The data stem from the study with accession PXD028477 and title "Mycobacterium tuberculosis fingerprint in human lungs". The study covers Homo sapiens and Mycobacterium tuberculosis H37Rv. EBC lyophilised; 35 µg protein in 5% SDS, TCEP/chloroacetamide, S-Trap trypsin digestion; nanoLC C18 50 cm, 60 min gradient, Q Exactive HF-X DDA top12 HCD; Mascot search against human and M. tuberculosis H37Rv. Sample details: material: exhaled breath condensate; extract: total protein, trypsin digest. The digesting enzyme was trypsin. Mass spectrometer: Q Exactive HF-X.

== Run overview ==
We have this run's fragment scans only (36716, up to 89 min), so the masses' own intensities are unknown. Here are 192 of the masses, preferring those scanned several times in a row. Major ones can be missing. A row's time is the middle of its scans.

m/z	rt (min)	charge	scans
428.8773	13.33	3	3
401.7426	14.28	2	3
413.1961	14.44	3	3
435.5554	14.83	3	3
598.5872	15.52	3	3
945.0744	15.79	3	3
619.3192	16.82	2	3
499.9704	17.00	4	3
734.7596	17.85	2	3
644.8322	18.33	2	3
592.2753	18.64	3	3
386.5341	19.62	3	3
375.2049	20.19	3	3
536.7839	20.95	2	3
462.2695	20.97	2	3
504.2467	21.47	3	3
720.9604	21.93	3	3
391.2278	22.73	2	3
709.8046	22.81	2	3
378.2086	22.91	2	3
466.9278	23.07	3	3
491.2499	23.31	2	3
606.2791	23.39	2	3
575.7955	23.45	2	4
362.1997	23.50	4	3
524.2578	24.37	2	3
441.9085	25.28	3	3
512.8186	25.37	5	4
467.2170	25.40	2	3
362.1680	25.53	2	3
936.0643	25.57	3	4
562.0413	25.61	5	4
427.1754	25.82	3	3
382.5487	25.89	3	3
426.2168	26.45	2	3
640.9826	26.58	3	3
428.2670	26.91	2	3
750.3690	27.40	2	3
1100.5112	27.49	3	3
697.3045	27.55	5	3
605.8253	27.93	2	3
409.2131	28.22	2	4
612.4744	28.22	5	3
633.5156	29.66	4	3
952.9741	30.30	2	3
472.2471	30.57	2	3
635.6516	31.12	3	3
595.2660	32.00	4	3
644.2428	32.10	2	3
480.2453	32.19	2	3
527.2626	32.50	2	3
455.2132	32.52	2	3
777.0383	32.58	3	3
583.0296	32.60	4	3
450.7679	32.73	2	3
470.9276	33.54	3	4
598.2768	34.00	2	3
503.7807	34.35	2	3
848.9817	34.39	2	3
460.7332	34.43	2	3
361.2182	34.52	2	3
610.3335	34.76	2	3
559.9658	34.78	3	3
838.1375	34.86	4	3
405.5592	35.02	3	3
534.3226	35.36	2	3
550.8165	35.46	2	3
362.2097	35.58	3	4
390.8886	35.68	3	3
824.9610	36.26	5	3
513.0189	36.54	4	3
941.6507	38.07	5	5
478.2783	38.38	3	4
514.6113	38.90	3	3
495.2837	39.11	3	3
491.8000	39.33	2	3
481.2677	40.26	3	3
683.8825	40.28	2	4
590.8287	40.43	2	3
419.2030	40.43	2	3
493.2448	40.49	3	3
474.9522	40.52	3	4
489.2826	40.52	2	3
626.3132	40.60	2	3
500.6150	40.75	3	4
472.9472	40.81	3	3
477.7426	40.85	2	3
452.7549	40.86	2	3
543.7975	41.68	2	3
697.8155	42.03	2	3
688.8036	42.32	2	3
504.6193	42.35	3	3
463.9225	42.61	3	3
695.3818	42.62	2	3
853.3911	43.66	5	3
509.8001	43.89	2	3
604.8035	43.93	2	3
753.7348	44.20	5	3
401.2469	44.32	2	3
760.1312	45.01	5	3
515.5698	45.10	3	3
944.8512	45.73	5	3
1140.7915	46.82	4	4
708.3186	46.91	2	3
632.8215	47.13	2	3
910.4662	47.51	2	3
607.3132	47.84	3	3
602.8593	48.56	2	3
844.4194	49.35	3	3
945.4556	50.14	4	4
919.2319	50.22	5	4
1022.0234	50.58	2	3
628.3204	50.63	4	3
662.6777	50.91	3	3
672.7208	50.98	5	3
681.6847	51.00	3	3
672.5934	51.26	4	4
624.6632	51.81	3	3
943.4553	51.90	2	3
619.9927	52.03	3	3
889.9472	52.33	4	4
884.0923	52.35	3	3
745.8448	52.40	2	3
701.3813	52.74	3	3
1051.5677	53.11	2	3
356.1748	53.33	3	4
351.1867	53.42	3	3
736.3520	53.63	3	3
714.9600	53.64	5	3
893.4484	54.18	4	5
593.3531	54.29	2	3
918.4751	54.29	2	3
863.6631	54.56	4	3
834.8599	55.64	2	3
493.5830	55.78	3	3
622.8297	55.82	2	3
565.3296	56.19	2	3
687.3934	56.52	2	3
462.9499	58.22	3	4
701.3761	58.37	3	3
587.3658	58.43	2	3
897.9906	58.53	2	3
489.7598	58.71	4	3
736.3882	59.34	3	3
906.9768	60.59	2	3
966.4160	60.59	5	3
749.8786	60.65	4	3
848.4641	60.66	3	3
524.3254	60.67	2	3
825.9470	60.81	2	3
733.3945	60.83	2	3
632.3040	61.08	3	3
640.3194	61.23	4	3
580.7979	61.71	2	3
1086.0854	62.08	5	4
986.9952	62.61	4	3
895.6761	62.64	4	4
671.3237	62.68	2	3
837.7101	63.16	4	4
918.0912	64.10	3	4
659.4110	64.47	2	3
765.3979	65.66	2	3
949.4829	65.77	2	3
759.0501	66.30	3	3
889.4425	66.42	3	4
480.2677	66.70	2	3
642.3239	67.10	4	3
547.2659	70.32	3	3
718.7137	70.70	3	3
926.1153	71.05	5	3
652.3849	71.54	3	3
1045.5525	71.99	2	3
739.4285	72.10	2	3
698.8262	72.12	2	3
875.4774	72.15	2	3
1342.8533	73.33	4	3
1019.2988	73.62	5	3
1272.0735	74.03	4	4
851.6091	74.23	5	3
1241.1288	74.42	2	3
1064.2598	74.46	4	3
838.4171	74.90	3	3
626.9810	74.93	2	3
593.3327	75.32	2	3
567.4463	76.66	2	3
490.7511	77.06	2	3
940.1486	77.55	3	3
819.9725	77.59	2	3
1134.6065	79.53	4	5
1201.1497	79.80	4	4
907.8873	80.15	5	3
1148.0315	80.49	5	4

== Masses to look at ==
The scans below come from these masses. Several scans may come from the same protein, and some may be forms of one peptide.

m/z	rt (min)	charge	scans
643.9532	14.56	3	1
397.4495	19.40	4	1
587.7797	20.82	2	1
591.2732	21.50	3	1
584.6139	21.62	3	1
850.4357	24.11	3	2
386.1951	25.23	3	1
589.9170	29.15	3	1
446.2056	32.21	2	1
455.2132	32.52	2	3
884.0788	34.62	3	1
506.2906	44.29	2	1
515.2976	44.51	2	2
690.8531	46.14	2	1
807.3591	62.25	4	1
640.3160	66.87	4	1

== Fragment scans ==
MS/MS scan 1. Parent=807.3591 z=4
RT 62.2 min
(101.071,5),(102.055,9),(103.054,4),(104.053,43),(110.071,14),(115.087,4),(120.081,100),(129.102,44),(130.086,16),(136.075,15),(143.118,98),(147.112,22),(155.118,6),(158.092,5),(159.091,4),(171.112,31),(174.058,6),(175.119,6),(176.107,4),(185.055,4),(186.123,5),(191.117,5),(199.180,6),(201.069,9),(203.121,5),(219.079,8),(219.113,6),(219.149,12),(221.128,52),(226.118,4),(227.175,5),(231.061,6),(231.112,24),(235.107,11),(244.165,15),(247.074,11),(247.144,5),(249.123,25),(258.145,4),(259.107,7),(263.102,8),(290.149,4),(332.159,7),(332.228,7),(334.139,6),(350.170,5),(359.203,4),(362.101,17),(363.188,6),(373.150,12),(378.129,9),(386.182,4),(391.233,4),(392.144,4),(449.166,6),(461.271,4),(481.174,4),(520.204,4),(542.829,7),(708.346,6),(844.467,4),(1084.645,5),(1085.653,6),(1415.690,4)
Peptide candidates: unknown

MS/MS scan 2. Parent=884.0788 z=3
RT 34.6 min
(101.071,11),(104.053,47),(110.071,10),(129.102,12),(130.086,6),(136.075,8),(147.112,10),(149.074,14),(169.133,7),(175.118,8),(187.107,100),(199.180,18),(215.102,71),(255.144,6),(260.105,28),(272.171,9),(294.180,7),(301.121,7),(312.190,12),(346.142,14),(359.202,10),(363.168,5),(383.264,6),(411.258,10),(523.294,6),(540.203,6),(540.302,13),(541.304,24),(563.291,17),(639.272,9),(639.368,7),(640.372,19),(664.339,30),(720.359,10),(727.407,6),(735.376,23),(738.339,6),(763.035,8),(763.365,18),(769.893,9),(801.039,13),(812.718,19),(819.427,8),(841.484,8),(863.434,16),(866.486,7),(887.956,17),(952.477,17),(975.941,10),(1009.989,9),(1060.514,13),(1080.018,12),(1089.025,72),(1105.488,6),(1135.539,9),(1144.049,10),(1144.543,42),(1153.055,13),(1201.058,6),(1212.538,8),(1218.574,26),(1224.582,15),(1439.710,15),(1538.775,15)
Peptide candidates: {"DVMQGTDEHVVC(cam)KVQHPN(deam)GNKEK": 0.65, "DVMQGTDEHVVC(cam)KVQHPNGN(deam)KEK": 0.15, "DVMQGTDEHVVC(cam)KVQ(deam)HPNGNKEK": 0.15}
Too few site-determining ions to place the modification firmly.
Annotation (top candidate):
147.11 → y1
1439.71 → y12
720.36 → y12^2
1538.78 → y13
769.89 → y13^2
819.43 → y14^2
887.96 → y15^2
952.48 → y16^2
1009.99 → y17^2
1060.51 → y18^2
1089.03 → y19^2
1153.06 → y20^2
1218.57 → y21^2
812.72 → y21^3
215.10 → b2
346.14 → b3
129.10 → y1-H2O
130.09 → y1-NH3
1080.02 → y19-H2O^2
1144.05 → y20-H2O^2
1144.54 → y20-NH3^2
187.11 → a2
260.11 → internal-MQ
101.07 → Q immonium
104.05 → M immonium
110.07 → H immonium

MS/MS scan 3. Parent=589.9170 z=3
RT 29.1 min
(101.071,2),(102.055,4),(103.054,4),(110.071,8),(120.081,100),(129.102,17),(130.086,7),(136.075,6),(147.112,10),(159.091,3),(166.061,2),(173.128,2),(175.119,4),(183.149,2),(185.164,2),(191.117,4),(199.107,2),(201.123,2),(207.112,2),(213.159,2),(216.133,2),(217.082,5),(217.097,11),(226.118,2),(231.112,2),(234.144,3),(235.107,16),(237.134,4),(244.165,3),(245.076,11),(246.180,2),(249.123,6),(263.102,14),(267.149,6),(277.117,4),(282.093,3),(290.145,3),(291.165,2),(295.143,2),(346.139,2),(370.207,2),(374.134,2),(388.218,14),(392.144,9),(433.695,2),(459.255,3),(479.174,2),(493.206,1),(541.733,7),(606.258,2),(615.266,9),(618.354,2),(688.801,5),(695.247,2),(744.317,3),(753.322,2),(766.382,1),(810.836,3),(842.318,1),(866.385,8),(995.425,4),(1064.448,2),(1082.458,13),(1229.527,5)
Peptide candidates: {"FDEFFSEGC(cys)APGSKK": 0.80}
Annotation:
147.11 → y1
866.39 → y8
433.70 → y8^2
995.43 → y9
1082.46 → y10
541.73 → y10^2
1229.53 → y11
615.27 → y11^2
688.80 → y12^2
753.32 → y13^2
810.84 → y14^2
263.10 → b2
392.14 → b3
129.10 → y1-H2O
130.09 → y1-NH3
1064.45 → y10-H2O
606.26 → y11-H2O^2
744.32 → y13-H2O^2
374.13 → b3-H2O
235.11 → a2
216.13 → internal-SK
217.08 → internal-SE
226.12 → internal-APG
245.08 → internal-DE
249.12 → internal-EF-CO
267.15 → internal-FF-CO
277.12 → internal-EF
295.14 → internal-FF
370.21 → internal-PGSK
102.06 → E immonium
120.08 → F immonium

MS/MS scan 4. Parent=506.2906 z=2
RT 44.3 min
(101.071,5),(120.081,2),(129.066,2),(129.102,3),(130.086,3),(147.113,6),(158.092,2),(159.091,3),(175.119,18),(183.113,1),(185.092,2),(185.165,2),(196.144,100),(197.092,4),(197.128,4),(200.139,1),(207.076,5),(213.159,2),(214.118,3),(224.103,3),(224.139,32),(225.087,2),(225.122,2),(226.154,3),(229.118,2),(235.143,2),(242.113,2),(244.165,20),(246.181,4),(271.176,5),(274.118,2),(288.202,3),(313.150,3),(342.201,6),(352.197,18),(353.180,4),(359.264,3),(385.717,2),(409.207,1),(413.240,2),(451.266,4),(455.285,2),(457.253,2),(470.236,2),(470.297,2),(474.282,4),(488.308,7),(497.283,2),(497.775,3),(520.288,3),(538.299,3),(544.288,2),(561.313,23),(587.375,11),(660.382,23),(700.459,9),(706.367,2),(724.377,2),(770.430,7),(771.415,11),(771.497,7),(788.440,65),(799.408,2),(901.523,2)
Peptide candidates: none found

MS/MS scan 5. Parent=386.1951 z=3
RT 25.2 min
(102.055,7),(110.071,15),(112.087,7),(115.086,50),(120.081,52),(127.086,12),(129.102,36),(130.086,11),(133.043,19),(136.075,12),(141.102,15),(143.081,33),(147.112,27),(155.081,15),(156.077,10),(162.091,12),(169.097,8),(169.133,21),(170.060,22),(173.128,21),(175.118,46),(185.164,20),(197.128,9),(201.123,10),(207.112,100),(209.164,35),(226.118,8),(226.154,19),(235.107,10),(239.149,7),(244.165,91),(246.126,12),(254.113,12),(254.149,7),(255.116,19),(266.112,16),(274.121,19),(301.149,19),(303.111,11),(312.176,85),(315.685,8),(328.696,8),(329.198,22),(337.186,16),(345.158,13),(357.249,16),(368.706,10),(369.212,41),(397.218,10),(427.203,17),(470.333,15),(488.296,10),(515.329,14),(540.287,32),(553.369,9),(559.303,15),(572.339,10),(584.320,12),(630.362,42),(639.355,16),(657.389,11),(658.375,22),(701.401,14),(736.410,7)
Peptide candidates: {"SFEGPVLDHR": 0.99}
Annotation:
175.12 → y1
312.18 → y2
427.20 → y3
540.29 → y4
639.36 → y5
736.41 → y6
368.71 → y6^2
397.22 → y7^2
235.11 → b2
207.11 → a2
254.15 → internal-GPV
102.06 → E immonium
110.07 → H immonium
112.09 → R-NH3 immonium
120.08 → F immonium

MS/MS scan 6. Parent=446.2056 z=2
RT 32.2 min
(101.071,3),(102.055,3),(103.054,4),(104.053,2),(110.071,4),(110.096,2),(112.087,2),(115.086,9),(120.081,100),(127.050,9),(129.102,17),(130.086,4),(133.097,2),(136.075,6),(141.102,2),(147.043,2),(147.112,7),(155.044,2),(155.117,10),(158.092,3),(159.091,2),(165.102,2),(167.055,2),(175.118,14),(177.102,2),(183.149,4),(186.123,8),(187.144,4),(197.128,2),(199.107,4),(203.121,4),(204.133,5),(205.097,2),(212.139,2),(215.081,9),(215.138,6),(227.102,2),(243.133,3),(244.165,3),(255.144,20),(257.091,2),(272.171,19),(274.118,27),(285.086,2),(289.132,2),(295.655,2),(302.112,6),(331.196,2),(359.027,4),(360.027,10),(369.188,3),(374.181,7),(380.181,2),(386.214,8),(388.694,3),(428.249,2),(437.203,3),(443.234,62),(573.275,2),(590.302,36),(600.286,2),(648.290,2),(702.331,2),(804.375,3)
Peptide candidates: {"D(-h2o)GFFGNPR": 0.75}
Annotation:
175.12 → y1
272.17 → y2
386.21 → y3
443.23 → y4
590.30 → y5
295.66 → y5^2
369.19 → y6^2
155.04 → b2
302.11 → b3
158.09 → y1-NH3
255.14 → y2-NH3
573.28 → y5-NH3
127.05 → a2
274.12 → a3
437.20 → prec-H2O^2
177.10 → internal-GF-CO
205.10 → internal-GF
112.09 → R-NH3 immonium
120.08 → F immonium

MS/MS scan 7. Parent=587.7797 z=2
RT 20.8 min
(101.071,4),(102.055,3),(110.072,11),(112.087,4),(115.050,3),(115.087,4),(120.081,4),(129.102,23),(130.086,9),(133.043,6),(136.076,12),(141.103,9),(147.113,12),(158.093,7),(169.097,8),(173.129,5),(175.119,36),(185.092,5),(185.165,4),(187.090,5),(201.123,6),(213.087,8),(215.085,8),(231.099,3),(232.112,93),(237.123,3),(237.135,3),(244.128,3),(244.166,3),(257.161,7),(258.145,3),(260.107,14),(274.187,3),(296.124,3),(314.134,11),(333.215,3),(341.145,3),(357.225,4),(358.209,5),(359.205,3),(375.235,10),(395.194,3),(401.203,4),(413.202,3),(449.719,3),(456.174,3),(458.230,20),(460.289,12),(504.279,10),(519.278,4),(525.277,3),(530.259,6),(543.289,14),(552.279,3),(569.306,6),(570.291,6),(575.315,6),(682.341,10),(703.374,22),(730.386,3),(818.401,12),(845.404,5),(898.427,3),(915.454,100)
Peptide candidates: {"C(cam)VPDQDTAIR": 0.99}
Annotation:
175.12 → y1
460.29 → y4
575.32 → y5
703.37 → y6
818.40 → y7
915.45 → y8
458.23 → y8^2
260.11 → b2
158.09 → y1-NH3
898.43 → y8-NH3
449.72 → y8-NH3^2
133.04 → a1
232.11 → a2
185.09 → internal-PD-CO
213.09 → internal-PD
341.15 → internal-PDQ
401.20 → internal-DTAI
456.17 → internal-PDQD
101.07 → Q immonium
112.09 → R-NH3 immonium

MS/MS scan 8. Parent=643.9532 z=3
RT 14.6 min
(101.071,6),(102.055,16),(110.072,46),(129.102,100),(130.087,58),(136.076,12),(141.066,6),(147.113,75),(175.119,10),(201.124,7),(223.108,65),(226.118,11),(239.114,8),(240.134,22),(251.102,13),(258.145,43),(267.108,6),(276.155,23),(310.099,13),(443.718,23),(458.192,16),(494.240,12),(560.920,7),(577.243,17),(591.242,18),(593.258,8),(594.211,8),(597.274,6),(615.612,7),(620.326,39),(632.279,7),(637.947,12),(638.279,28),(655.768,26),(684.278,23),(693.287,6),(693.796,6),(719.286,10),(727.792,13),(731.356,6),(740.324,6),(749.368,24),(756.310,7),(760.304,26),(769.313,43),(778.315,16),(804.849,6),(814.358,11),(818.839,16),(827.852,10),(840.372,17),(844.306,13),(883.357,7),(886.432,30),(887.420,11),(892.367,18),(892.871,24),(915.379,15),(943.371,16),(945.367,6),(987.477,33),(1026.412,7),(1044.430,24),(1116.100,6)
Peptide candidates: {"RSYSC(cam)QVM(diox)HEGSTVEK": 0.85}
Annotation:
147.11 → y1
276.16 → y2
620.33 → y6
749.37 → y7
886.43 → y8
443.72 → y8^2
494.24 → b4
1044.43 → b8
591.24 → b9^2
655.77 → b10^2
684.28 → b11^2
727.79 → b12^2
778.32 → b13^2
827.85 → b14^2
892.37 → b15^2
129.10 → y1-H2O
130.09 → y1-NH3
258.15 → y2-H2O
731.36 → y7-H2O
1026.41 → b8-H2O
719.29 → b12-NH3^2
769.31 → b13-H2O^2
818.84 → b14-H2O^2
883.36 → b15-H2O^2
637.95 → prec-H2O^3
638.28 → prec-NH3^3
201.12 → internal-TV
223.11 → internal-SY-CO
239.11 → internal-HE-CO
251.10 → internal-SY
267.11 → internal-HE
101.07 → Q immonium
102.06 → E immonium
110.07 → H immonium
136.08 → Y immonium
892.87 → b15^2 13C

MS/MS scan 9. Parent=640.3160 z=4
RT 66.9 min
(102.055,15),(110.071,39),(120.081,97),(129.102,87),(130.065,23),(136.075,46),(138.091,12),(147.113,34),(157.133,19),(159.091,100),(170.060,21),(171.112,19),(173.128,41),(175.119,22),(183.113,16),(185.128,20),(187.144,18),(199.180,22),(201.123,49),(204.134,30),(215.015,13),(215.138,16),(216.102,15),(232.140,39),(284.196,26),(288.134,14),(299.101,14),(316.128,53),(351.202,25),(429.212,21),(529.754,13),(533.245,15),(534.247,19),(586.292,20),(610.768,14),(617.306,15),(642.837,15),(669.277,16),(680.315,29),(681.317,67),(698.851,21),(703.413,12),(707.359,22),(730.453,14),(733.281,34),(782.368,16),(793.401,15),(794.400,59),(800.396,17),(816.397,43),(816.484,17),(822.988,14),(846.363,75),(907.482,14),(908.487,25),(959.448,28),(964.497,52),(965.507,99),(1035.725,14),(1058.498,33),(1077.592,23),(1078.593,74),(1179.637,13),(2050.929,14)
Peptide candidates: {"(fo)-SMGGKEDLIWELLNQAQEHFGK": 0.60, "S(fo)MGGKEDLIWELLNQAQEHFGK": 0.15, "SMGGK(fo)EDLIWELLNQAQEHFGK": 0.05}
Too few site-determining ions to place the modification firmly.
Annotation (top candidate):
147.11 → y1
204.13 → y2
351.20 → y3
617.31 → y5
816.40 → y7
1058.50 → y9
529.75 → y9^2
586.29 → y10^2
642.84 → y11^2
707.36 → y12^2
800.40 → y13^2
733.28 → b7
846.36 → b8
959.45 → b9
129.10 → y1-H2O
698.85 → y12-NH3^2
429.21 → internal-IWE
102.06 → E immonium
110.07 → H immonium
120.08 → F immonium
159.09 → W immonium

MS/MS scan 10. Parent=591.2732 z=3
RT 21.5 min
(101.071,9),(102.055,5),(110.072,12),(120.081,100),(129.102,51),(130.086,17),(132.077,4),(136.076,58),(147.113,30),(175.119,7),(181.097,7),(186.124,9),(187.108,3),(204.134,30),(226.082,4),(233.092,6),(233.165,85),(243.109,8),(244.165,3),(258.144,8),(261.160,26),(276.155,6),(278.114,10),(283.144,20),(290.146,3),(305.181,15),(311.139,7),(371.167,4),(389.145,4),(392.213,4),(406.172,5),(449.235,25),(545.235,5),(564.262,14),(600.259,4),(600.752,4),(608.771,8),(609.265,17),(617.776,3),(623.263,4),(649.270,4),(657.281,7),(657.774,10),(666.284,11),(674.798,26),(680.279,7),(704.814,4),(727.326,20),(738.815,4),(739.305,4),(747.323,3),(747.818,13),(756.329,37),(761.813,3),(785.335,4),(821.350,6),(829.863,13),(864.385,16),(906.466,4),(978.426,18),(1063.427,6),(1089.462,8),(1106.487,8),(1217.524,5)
Peptide candidates: {"IFYNQQNHYDGSTGK": 0.99}
Annotation:
147.11 → y1
204.13 → y2
305.18 → y3
392.21 → y4
449.24 → y5
564.26 → y6
727.33 → y7
864.39 → y8
978.43 → y9
1106.49 → y10
617.78 → y11^2
674.80 → y12^2
756.33 → y13^2
829.86 → y14^2
261.16 → b2
129.10 → y1-H2O
130.09 → y1-NH3
186.12 → y2-H2O
187.11 → y2-NH3
1089.46 → y10-NH3
545.24 → y10-NH3^2
1217.52 → y11-NH3
608.77 → y11-H2O^2
609.27 → y11-NH3^2
666.28 → y12-NH3^2
747.32 → y13-H2O^2
747.82 → y13-NH3^2
821.35 → y14-NH3^2
233.17 → a2
243.11 → internal-NQ
278.11 → internal-YN
283.14 → internal-FY-CO
311.14 → internal-FY
371.17 → internal-NQQ
406.17 → internal-YNQ
101.07 → Q immonium
110.07 → H immonium
120.08 → F immonium
136.08 → Y immonium

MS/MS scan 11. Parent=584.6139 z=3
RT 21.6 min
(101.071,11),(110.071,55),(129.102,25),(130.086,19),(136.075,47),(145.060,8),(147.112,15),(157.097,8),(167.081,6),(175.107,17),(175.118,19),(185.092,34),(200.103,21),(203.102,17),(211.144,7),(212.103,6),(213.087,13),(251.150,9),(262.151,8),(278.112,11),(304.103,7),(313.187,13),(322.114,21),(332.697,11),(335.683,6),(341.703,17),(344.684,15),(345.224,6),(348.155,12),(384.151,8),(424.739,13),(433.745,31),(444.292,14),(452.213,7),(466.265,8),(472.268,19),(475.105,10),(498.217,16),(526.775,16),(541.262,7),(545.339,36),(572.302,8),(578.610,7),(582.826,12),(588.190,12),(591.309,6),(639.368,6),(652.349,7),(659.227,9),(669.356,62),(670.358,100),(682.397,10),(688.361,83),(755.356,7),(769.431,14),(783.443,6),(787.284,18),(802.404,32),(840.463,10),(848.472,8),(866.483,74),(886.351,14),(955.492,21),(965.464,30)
Peptide candidates: {"DC(cys)HLAQVPSHTVVAR": 0.85}
Annotation:
175.12 → y1
345.22 → y3
444.29 → y4
545.34 → y5
682.40 → y6
341.70 → y6^2
769.43 → y7
866.48 → y8
433.75 → y8^2
582.83 → y11^2
639.37 → y12^2
472.27 → y13^3
475.11 → b3
588.19 → b4
659.23 → b5
787.28 → b6
886.35 → b7
332.70 → y6-H2O^2
848.47 → y8-H2O
424.74 → y8-H2O^2
578.61 → prec-H2O^3
313.19 → internal-LAQ
101.07 → Q immonium
110.07 → H immonium

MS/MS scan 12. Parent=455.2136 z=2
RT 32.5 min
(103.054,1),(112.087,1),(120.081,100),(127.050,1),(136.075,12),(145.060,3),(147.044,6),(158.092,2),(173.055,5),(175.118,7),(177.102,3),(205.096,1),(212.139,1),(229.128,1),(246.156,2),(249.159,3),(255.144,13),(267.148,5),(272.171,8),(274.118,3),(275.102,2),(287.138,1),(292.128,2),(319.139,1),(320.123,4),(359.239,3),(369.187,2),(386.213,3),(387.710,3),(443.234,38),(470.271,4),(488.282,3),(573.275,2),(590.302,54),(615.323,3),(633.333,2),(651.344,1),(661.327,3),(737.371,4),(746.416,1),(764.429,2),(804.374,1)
Peptide candidates: {"DGFFGNPR": 0.99}
Annotation:
175.12 → y1
272.17 → y2
386.21 → y3
443.23 → y4
590.30 → y5
737.37 → y6
369.19 → y6^2
173.06 → b2
320.12 → b3
158.09 → y1-NH3
255.14 → y2-NH3
573.28 → y5-NH3
287.14 → y5-NH3^2
145.06 → a2
292.13 → a3
177.10 → internal-GF-CO
205.10 → internal-GF
319.14 → internal-FGN
112.09 → R-NH3 immonium
120.08 → F immonium

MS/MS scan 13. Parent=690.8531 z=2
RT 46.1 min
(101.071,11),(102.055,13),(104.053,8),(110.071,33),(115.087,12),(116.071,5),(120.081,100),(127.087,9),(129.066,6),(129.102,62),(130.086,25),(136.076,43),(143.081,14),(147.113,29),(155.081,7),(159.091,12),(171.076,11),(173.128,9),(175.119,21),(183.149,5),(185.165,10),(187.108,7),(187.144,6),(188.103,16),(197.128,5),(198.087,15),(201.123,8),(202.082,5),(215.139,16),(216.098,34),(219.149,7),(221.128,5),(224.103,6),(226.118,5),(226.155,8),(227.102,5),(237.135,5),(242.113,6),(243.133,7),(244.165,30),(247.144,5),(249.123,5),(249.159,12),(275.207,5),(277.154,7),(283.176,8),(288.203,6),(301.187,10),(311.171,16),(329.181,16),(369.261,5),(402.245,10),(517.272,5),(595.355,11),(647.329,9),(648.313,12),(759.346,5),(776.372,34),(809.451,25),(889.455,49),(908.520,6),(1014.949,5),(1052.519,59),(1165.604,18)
Peptide candidates: {"NTLYLQMNS(fo)LR": 0.85}
Annotation:
175.12 → y1
288.20 → y2
517.27 → y4
648.31 → y5
776.37 → y6
889.46 → y7
1052.52 → y8
1165.60 → y9
216.10 → b2
329.18 → b3
759.35 → y6-NH3
198.09 → b2-H2O
311.17 → b3-H2O
188.10 → a2
301.19 → a3
101.07 → Q immonium
104.05 → M immonium
136.08 → Y immonium

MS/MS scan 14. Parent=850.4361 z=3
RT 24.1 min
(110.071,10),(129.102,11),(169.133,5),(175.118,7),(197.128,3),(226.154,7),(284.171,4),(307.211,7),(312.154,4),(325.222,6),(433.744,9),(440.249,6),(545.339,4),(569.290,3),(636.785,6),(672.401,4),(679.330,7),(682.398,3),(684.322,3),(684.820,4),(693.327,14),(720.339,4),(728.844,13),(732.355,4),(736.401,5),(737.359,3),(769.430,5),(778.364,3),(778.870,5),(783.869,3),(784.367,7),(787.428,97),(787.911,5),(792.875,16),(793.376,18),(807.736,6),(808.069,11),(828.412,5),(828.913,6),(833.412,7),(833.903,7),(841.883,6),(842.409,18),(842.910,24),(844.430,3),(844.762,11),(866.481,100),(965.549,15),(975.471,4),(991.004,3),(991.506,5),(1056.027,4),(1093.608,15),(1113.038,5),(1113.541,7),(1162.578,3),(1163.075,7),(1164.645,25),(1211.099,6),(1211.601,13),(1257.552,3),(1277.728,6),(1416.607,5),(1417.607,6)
Compared with scan 11, this peptide measures about 797.47 Da heavier. Recurring here: scan 11's y1, y5, y6, y7, y8 and y8^2.
Peptide candidates: {"KPVDEYKDC(cam)HLAQVPSHTVVAR": 0.99}
Annotation:
175.12 → y1
545.34 → y5
682.40 → y6
769.43 → y7
866.48 → y8
433.74 → y8^2
965.55 → y9
1093.61 → y10
1164.65 → y11
1277.73 → y12
787.91 → y14^2
991.00 → y17^2
1113.04 → y19^2
1162.58 → y20^2
1211.10 → y21^2
807.74 → y21^3
226.15 → b2
325.22 → b3
440.25 → b4
569.29 → b5
732.36 → b6
975.47 → b8
636.79 → b10^2
693.33 → b11^2
728.84 → b12^2
792.88 → b13^2
842.41 → b14^2
307.21 → b3-H2O
684.32 → b11-H2O^2
684.82 → b11-NH3^2
720.34 → b12-NH3^2
783.87 → b13-H2O^2
784.37 → b13-NH3^2
833.90 → b14-NH3^2
844.43 → prec-H2O^3
844.76 → prec-NH3^3
169.13 → internal-PV-CO
197.13 → internal-PV
312.15 → internal-PVD
110.07 → H immonium
793.38 → b13^2 13C
808.07 → y21^3 13C
842.91 → b14^2 13C
991.51 → y17^2 13C
1113.54 → y19^2 13C
1163.08 → y20^2 13C
1211.60 → y21^2 13C

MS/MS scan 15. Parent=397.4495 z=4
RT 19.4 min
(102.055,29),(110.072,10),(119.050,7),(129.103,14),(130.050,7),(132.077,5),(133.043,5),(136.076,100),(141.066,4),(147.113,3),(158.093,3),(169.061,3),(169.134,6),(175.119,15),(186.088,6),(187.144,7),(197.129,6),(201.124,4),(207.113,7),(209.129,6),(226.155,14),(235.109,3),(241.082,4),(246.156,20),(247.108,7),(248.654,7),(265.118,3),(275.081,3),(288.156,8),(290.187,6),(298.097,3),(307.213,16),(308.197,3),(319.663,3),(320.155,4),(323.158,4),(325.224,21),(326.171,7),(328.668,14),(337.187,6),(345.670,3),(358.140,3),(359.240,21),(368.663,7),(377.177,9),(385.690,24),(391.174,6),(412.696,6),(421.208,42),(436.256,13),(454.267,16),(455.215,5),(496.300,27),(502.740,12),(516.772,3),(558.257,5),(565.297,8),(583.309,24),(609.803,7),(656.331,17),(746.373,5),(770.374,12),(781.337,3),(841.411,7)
Peptide candidates: {"KPVEEYANC(cam)HLAR": 0.99}
Annotation:
175.12 → y1
246.16 → y2
359.24 → y3
496.30 → y4
248.65 → y4^2
656.33 → y5
328.67 → y5^2
770.37 → y6
385.69 → y6^2
841.41 → y7
421.21 → y7^2
502.74 → y8^2
226.16 → b2
325.22 → b3
454.27 → b4
583.31 → b5
746.37 → b6
158.09 → y1-NH3
320.16 → y5-NH3^2
377.18 → y6-NH3^2
412.70 → y7-NH3^2
558.26 → y9-H2O^2
209.13 → b2-NH3
307.21 → b3-H2O
308.20 → b3-NH3
436.26 → b4-H2O
565.30 → b5-H2O
169.13 → internal-PV-CO
186.09 → internal-AN
197.13 → internal-PV
207.11 → internal-YA-CO
235.11 → internal-YA
275.08 → internal-NC(cam)
298.10 → internal-C(cam)H
326.17 → internal-PVE
455.22 → internal-PVEE
102.06 → E immonium
110.07 → H immonium
133.04 → C(cam) immonium
136.08 → Y immonium

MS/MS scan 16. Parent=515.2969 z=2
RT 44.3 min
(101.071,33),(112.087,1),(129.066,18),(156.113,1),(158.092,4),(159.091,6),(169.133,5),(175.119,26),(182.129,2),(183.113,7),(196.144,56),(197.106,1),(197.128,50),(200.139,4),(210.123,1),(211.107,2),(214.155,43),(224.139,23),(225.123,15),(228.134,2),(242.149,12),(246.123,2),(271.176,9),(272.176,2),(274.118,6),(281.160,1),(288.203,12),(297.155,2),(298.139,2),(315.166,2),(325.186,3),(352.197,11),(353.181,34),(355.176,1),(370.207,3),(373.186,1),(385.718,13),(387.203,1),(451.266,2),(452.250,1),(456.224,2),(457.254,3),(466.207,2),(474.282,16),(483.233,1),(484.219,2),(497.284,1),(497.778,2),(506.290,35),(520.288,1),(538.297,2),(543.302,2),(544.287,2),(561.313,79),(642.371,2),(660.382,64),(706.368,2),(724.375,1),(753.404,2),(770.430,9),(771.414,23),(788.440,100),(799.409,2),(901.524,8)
Peptide candidates: {"QIQVSWLR": 0.99}
Annotation:
175.12 → y1
288.20 → y2
474.28 → y3
561.31 → y4
281.16 → y4^2
660.38 → y5
788.44 → y6
901.52 → y7
451.27 → y7^2
242.15 → b2
370.21 → b3
158.09 → y1-NH3
271.18 → y2-NH3
457.25 → y3-NH3
543.30 → y4-H2O
544.29 → y4-NH3
642.37 → y5-H2O
770.43 → y6-H2O
771.41 → y6-NH3
385.72 → y6-H2O^2
224.14 → b2-H2O
225.12 → b2-NH3
352.20 → b3-H2O
353.18 → b3-NH3
452.25 → b4-NH3
538.30 → b5-H2O
724.38 → b6-H2O
101.07 → a1
214.16 → a2
506.29 → prec-H2O^2
200.14 → internal-QV-CO
228.13 → internal-QV
246.12 → internal-SW-CO
274.12 → internal-SW
297.16 → internal-QVS-H2O
315.17 → internal-QVS
355.18 → internal-VSW-H2O
373.19 → internal-VSW
387.20 → internal-SWL
112.09 → R-NH3 immonium
159.09 → W immonium

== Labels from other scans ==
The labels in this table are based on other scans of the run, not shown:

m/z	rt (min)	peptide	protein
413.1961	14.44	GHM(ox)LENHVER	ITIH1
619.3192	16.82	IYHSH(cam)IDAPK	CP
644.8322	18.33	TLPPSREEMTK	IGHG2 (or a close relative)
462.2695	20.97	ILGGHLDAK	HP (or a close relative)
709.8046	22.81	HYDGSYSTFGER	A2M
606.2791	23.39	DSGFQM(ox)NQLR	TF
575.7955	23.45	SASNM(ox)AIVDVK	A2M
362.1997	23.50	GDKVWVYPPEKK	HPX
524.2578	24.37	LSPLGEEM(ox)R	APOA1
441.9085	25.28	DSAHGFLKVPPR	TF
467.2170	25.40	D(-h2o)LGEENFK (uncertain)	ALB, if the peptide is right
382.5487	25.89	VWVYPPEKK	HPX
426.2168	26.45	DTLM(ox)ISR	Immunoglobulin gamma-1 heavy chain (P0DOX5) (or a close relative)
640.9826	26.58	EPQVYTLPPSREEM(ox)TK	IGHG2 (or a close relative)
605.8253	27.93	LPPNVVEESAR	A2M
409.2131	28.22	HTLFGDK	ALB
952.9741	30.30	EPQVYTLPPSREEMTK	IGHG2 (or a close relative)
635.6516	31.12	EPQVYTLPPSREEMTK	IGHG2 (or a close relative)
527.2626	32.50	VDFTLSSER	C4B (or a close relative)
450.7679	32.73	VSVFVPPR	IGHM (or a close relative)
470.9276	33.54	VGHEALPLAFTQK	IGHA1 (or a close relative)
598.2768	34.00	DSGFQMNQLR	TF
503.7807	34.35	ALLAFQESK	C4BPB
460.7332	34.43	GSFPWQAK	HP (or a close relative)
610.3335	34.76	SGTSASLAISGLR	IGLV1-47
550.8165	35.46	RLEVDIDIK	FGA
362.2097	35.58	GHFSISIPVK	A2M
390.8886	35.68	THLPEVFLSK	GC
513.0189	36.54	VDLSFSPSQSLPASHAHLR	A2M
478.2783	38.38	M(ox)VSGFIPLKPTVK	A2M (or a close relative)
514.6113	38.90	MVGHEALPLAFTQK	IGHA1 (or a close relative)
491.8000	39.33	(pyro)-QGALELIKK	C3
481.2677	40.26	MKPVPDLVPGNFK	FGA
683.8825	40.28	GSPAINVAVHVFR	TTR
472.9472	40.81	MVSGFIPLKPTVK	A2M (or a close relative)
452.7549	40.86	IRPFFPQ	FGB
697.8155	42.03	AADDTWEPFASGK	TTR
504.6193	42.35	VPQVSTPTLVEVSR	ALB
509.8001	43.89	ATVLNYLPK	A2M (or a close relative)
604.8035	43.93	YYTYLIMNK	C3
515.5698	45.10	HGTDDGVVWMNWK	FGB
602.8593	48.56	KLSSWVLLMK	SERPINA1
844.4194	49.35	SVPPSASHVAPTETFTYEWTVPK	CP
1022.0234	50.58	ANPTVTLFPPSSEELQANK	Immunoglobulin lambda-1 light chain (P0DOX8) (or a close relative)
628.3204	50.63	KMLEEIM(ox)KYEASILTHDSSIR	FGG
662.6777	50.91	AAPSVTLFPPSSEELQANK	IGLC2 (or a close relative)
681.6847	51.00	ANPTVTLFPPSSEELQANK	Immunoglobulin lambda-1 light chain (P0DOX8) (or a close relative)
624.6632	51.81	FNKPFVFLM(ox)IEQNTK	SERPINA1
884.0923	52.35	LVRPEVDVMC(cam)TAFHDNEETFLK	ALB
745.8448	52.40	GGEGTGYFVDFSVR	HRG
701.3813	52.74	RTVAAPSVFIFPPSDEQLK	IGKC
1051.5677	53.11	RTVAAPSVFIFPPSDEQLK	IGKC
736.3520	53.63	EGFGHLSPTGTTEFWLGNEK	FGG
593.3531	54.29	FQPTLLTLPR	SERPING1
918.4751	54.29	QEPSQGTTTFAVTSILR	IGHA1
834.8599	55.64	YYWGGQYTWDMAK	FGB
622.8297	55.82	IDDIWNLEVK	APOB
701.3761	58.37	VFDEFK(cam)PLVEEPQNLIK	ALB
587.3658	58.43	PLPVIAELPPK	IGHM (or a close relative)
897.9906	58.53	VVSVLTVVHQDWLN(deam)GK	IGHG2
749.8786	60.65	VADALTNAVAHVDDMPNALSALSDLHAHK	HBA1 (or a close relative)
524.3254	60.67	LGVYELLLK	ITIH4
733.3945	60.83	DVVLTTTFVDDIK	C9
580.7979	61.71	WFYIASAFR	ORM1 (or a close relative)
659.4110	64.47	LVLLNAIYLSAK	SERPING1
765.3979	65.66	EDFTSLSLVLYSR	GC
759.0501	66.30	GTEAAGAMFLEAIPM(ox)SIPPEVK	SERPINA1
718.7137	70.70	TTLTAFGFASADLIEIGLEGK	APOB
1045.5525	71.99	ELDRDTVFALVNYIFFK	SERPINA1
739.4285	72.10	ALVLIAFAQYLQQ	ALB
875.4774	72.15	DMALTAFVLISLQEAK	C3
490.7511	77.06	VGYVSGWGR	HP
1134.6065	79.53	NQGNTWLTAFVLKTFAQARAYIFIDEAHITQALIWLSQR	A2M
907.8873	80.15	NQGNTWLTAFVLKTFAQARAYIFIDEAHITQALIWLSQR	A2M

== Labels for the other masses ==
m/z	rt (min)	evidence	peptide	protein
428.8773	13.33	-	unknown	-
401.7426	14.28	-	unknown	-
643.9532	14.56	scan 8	RSYSC(cam)QVM(diox)HEGSTVEK	IGLL1
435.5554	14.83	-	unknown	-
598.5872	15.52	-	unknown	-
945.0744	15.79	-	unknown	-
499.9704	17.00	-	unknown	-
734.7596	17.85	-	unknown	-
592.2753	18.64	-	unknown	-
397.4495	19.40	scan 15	KPVEEYANC(cam)HLAR	TF
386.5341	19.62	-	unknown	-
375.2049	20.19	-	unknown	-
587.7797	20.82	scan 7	C(cam)VPDQDTAIR	IGHM (or a close relative)
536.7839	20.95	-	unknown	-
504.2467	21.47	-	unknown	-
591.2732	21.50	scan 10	IFYNQQNHYDGSTGK	ADIPOQ
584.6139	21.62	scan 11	DC(cys)HLAQVPSHTVVAR	TF
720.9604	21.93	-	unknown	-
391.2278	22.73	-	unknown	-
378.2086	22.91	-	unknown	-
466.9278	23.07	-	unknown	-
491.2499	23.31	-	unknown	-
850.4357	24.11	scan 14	KPVDEYKDC(cam)HLAQVPSHTVVAR	TF
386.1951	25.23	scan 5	SFEGPVLDHR	C8B
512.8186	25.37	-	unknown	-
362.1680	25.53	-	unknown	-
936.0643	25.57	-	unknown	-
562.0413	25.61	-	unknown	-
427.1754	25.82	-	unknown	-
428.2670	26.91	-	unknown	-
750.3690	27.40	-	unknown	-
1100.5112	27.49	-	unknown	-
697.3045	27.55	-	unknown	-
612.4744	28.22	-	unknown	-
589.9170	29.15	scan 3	FDEFFSEGC(cys)APGSKK (uncertain)	TF, if the peptide is right
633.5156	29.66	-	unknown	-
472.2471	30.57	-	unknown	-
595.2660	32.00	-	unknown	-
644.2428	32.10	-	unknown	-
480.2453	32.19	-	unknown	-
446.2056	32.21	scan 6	D(-h2o)GFFGNPR (uncertain)	IGHM (or a close relative), if the peptide is right
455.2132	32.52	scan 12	DGFFGNPR	IGHM (or a close relative)
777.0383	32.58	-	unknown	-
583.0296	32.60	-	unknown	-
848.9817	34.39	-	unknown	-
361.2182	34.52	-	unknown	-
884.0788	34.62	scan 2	DVMQGTDEHVVC(cam)KVQHPN(deam)GNKEK (site uncertain)	IGHM
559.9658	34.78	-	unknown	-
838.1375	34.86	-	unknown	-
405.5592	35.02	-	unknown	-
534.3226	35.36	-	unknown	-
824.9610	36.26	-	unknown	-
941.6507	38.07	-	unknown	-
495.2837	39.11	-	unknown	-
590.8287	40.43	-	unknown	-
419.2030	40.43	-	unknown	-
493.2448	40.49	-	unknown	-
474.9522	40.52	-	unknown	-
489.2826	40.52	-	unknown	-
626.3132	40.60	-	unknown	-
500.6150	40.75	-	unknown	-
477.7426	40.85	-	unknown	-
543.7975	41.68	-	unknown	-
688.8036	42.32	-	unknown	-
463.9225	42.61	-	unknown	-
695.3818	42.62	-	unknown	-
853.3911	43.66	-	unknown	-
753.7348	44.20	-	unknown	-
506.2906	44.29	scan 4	unknown	-
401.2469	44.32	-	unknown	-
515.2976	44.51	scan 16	QIQVSWLR	IGHM
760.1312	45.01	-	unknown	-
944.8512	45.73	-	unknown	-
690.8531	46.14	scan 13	NTLYLQMNS(fo)LR	IGHV3-30-5 (or a close relative)
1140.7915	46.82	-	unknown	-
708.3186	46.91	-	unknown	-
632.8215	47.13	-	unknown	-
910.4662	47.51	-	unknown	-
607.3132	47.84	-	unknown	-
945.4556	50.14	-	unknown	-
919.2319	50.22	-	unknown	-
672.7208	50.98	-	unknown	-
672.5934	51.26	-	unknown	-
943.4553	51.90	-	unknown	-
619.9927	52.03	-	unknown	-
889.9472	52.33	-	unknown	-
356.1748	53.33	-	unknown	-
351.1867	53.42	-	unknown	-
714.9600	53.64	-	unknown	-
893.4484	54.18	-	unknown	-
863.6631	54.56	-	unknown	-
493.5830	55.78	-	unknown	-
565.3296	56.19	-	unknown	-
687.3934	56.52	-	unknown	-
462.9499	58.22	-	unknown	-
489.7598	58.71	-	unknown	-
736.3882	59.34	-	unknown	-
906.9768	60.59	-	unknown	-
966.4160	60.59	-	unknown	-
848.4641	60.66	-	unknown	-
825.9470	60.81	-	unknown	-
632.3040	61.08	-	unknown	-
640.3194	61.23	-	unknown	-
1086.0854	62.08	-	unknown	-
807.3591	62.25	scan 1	unknown	-
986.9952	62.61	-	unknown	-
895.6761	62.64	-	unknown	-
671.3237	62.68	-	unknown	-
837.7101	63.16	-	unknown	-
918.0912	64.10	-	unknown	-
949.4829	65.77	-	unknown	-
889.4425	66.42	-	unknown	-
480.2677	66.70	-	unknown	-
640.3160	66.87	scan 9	(fo)-SMGGKEDLIWELLNQAQEHFGK (site uncertain)	TF
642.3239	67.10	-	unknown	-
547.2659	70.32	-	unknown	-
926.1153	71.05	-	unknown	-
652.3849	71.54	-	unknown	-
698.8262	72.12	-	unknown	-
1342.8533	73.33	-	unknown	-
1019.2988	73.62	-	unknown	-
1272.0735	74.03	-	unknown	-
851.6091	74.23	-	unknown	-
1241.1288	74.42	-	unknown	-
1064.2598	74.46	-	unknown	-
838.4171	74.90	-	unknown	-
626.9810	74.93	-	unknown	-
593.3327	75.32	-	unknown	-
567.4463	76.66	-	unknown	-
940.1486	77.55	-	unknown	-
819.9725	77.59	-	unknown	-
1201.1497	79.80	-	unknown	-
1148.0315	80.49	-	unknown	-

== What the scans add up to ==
- Scans 2, 7, 12 and 16: 4 peptides of Immunoglobulin heavy constant mu (IGHM, P01871). These scans cover residues 77-99, 121-128, 143-150 and 214-223 of its 474 residues. 2 of the peptides could also come from a close relative. Scan 6 may belong here too.
- Scans 9, 11, 14 and 15: 4 peptides of Serotransferrin (TF, P02787). These scans cover residues 252-295 and 588-600 of its 698 residues. Scan 3 may belong here too.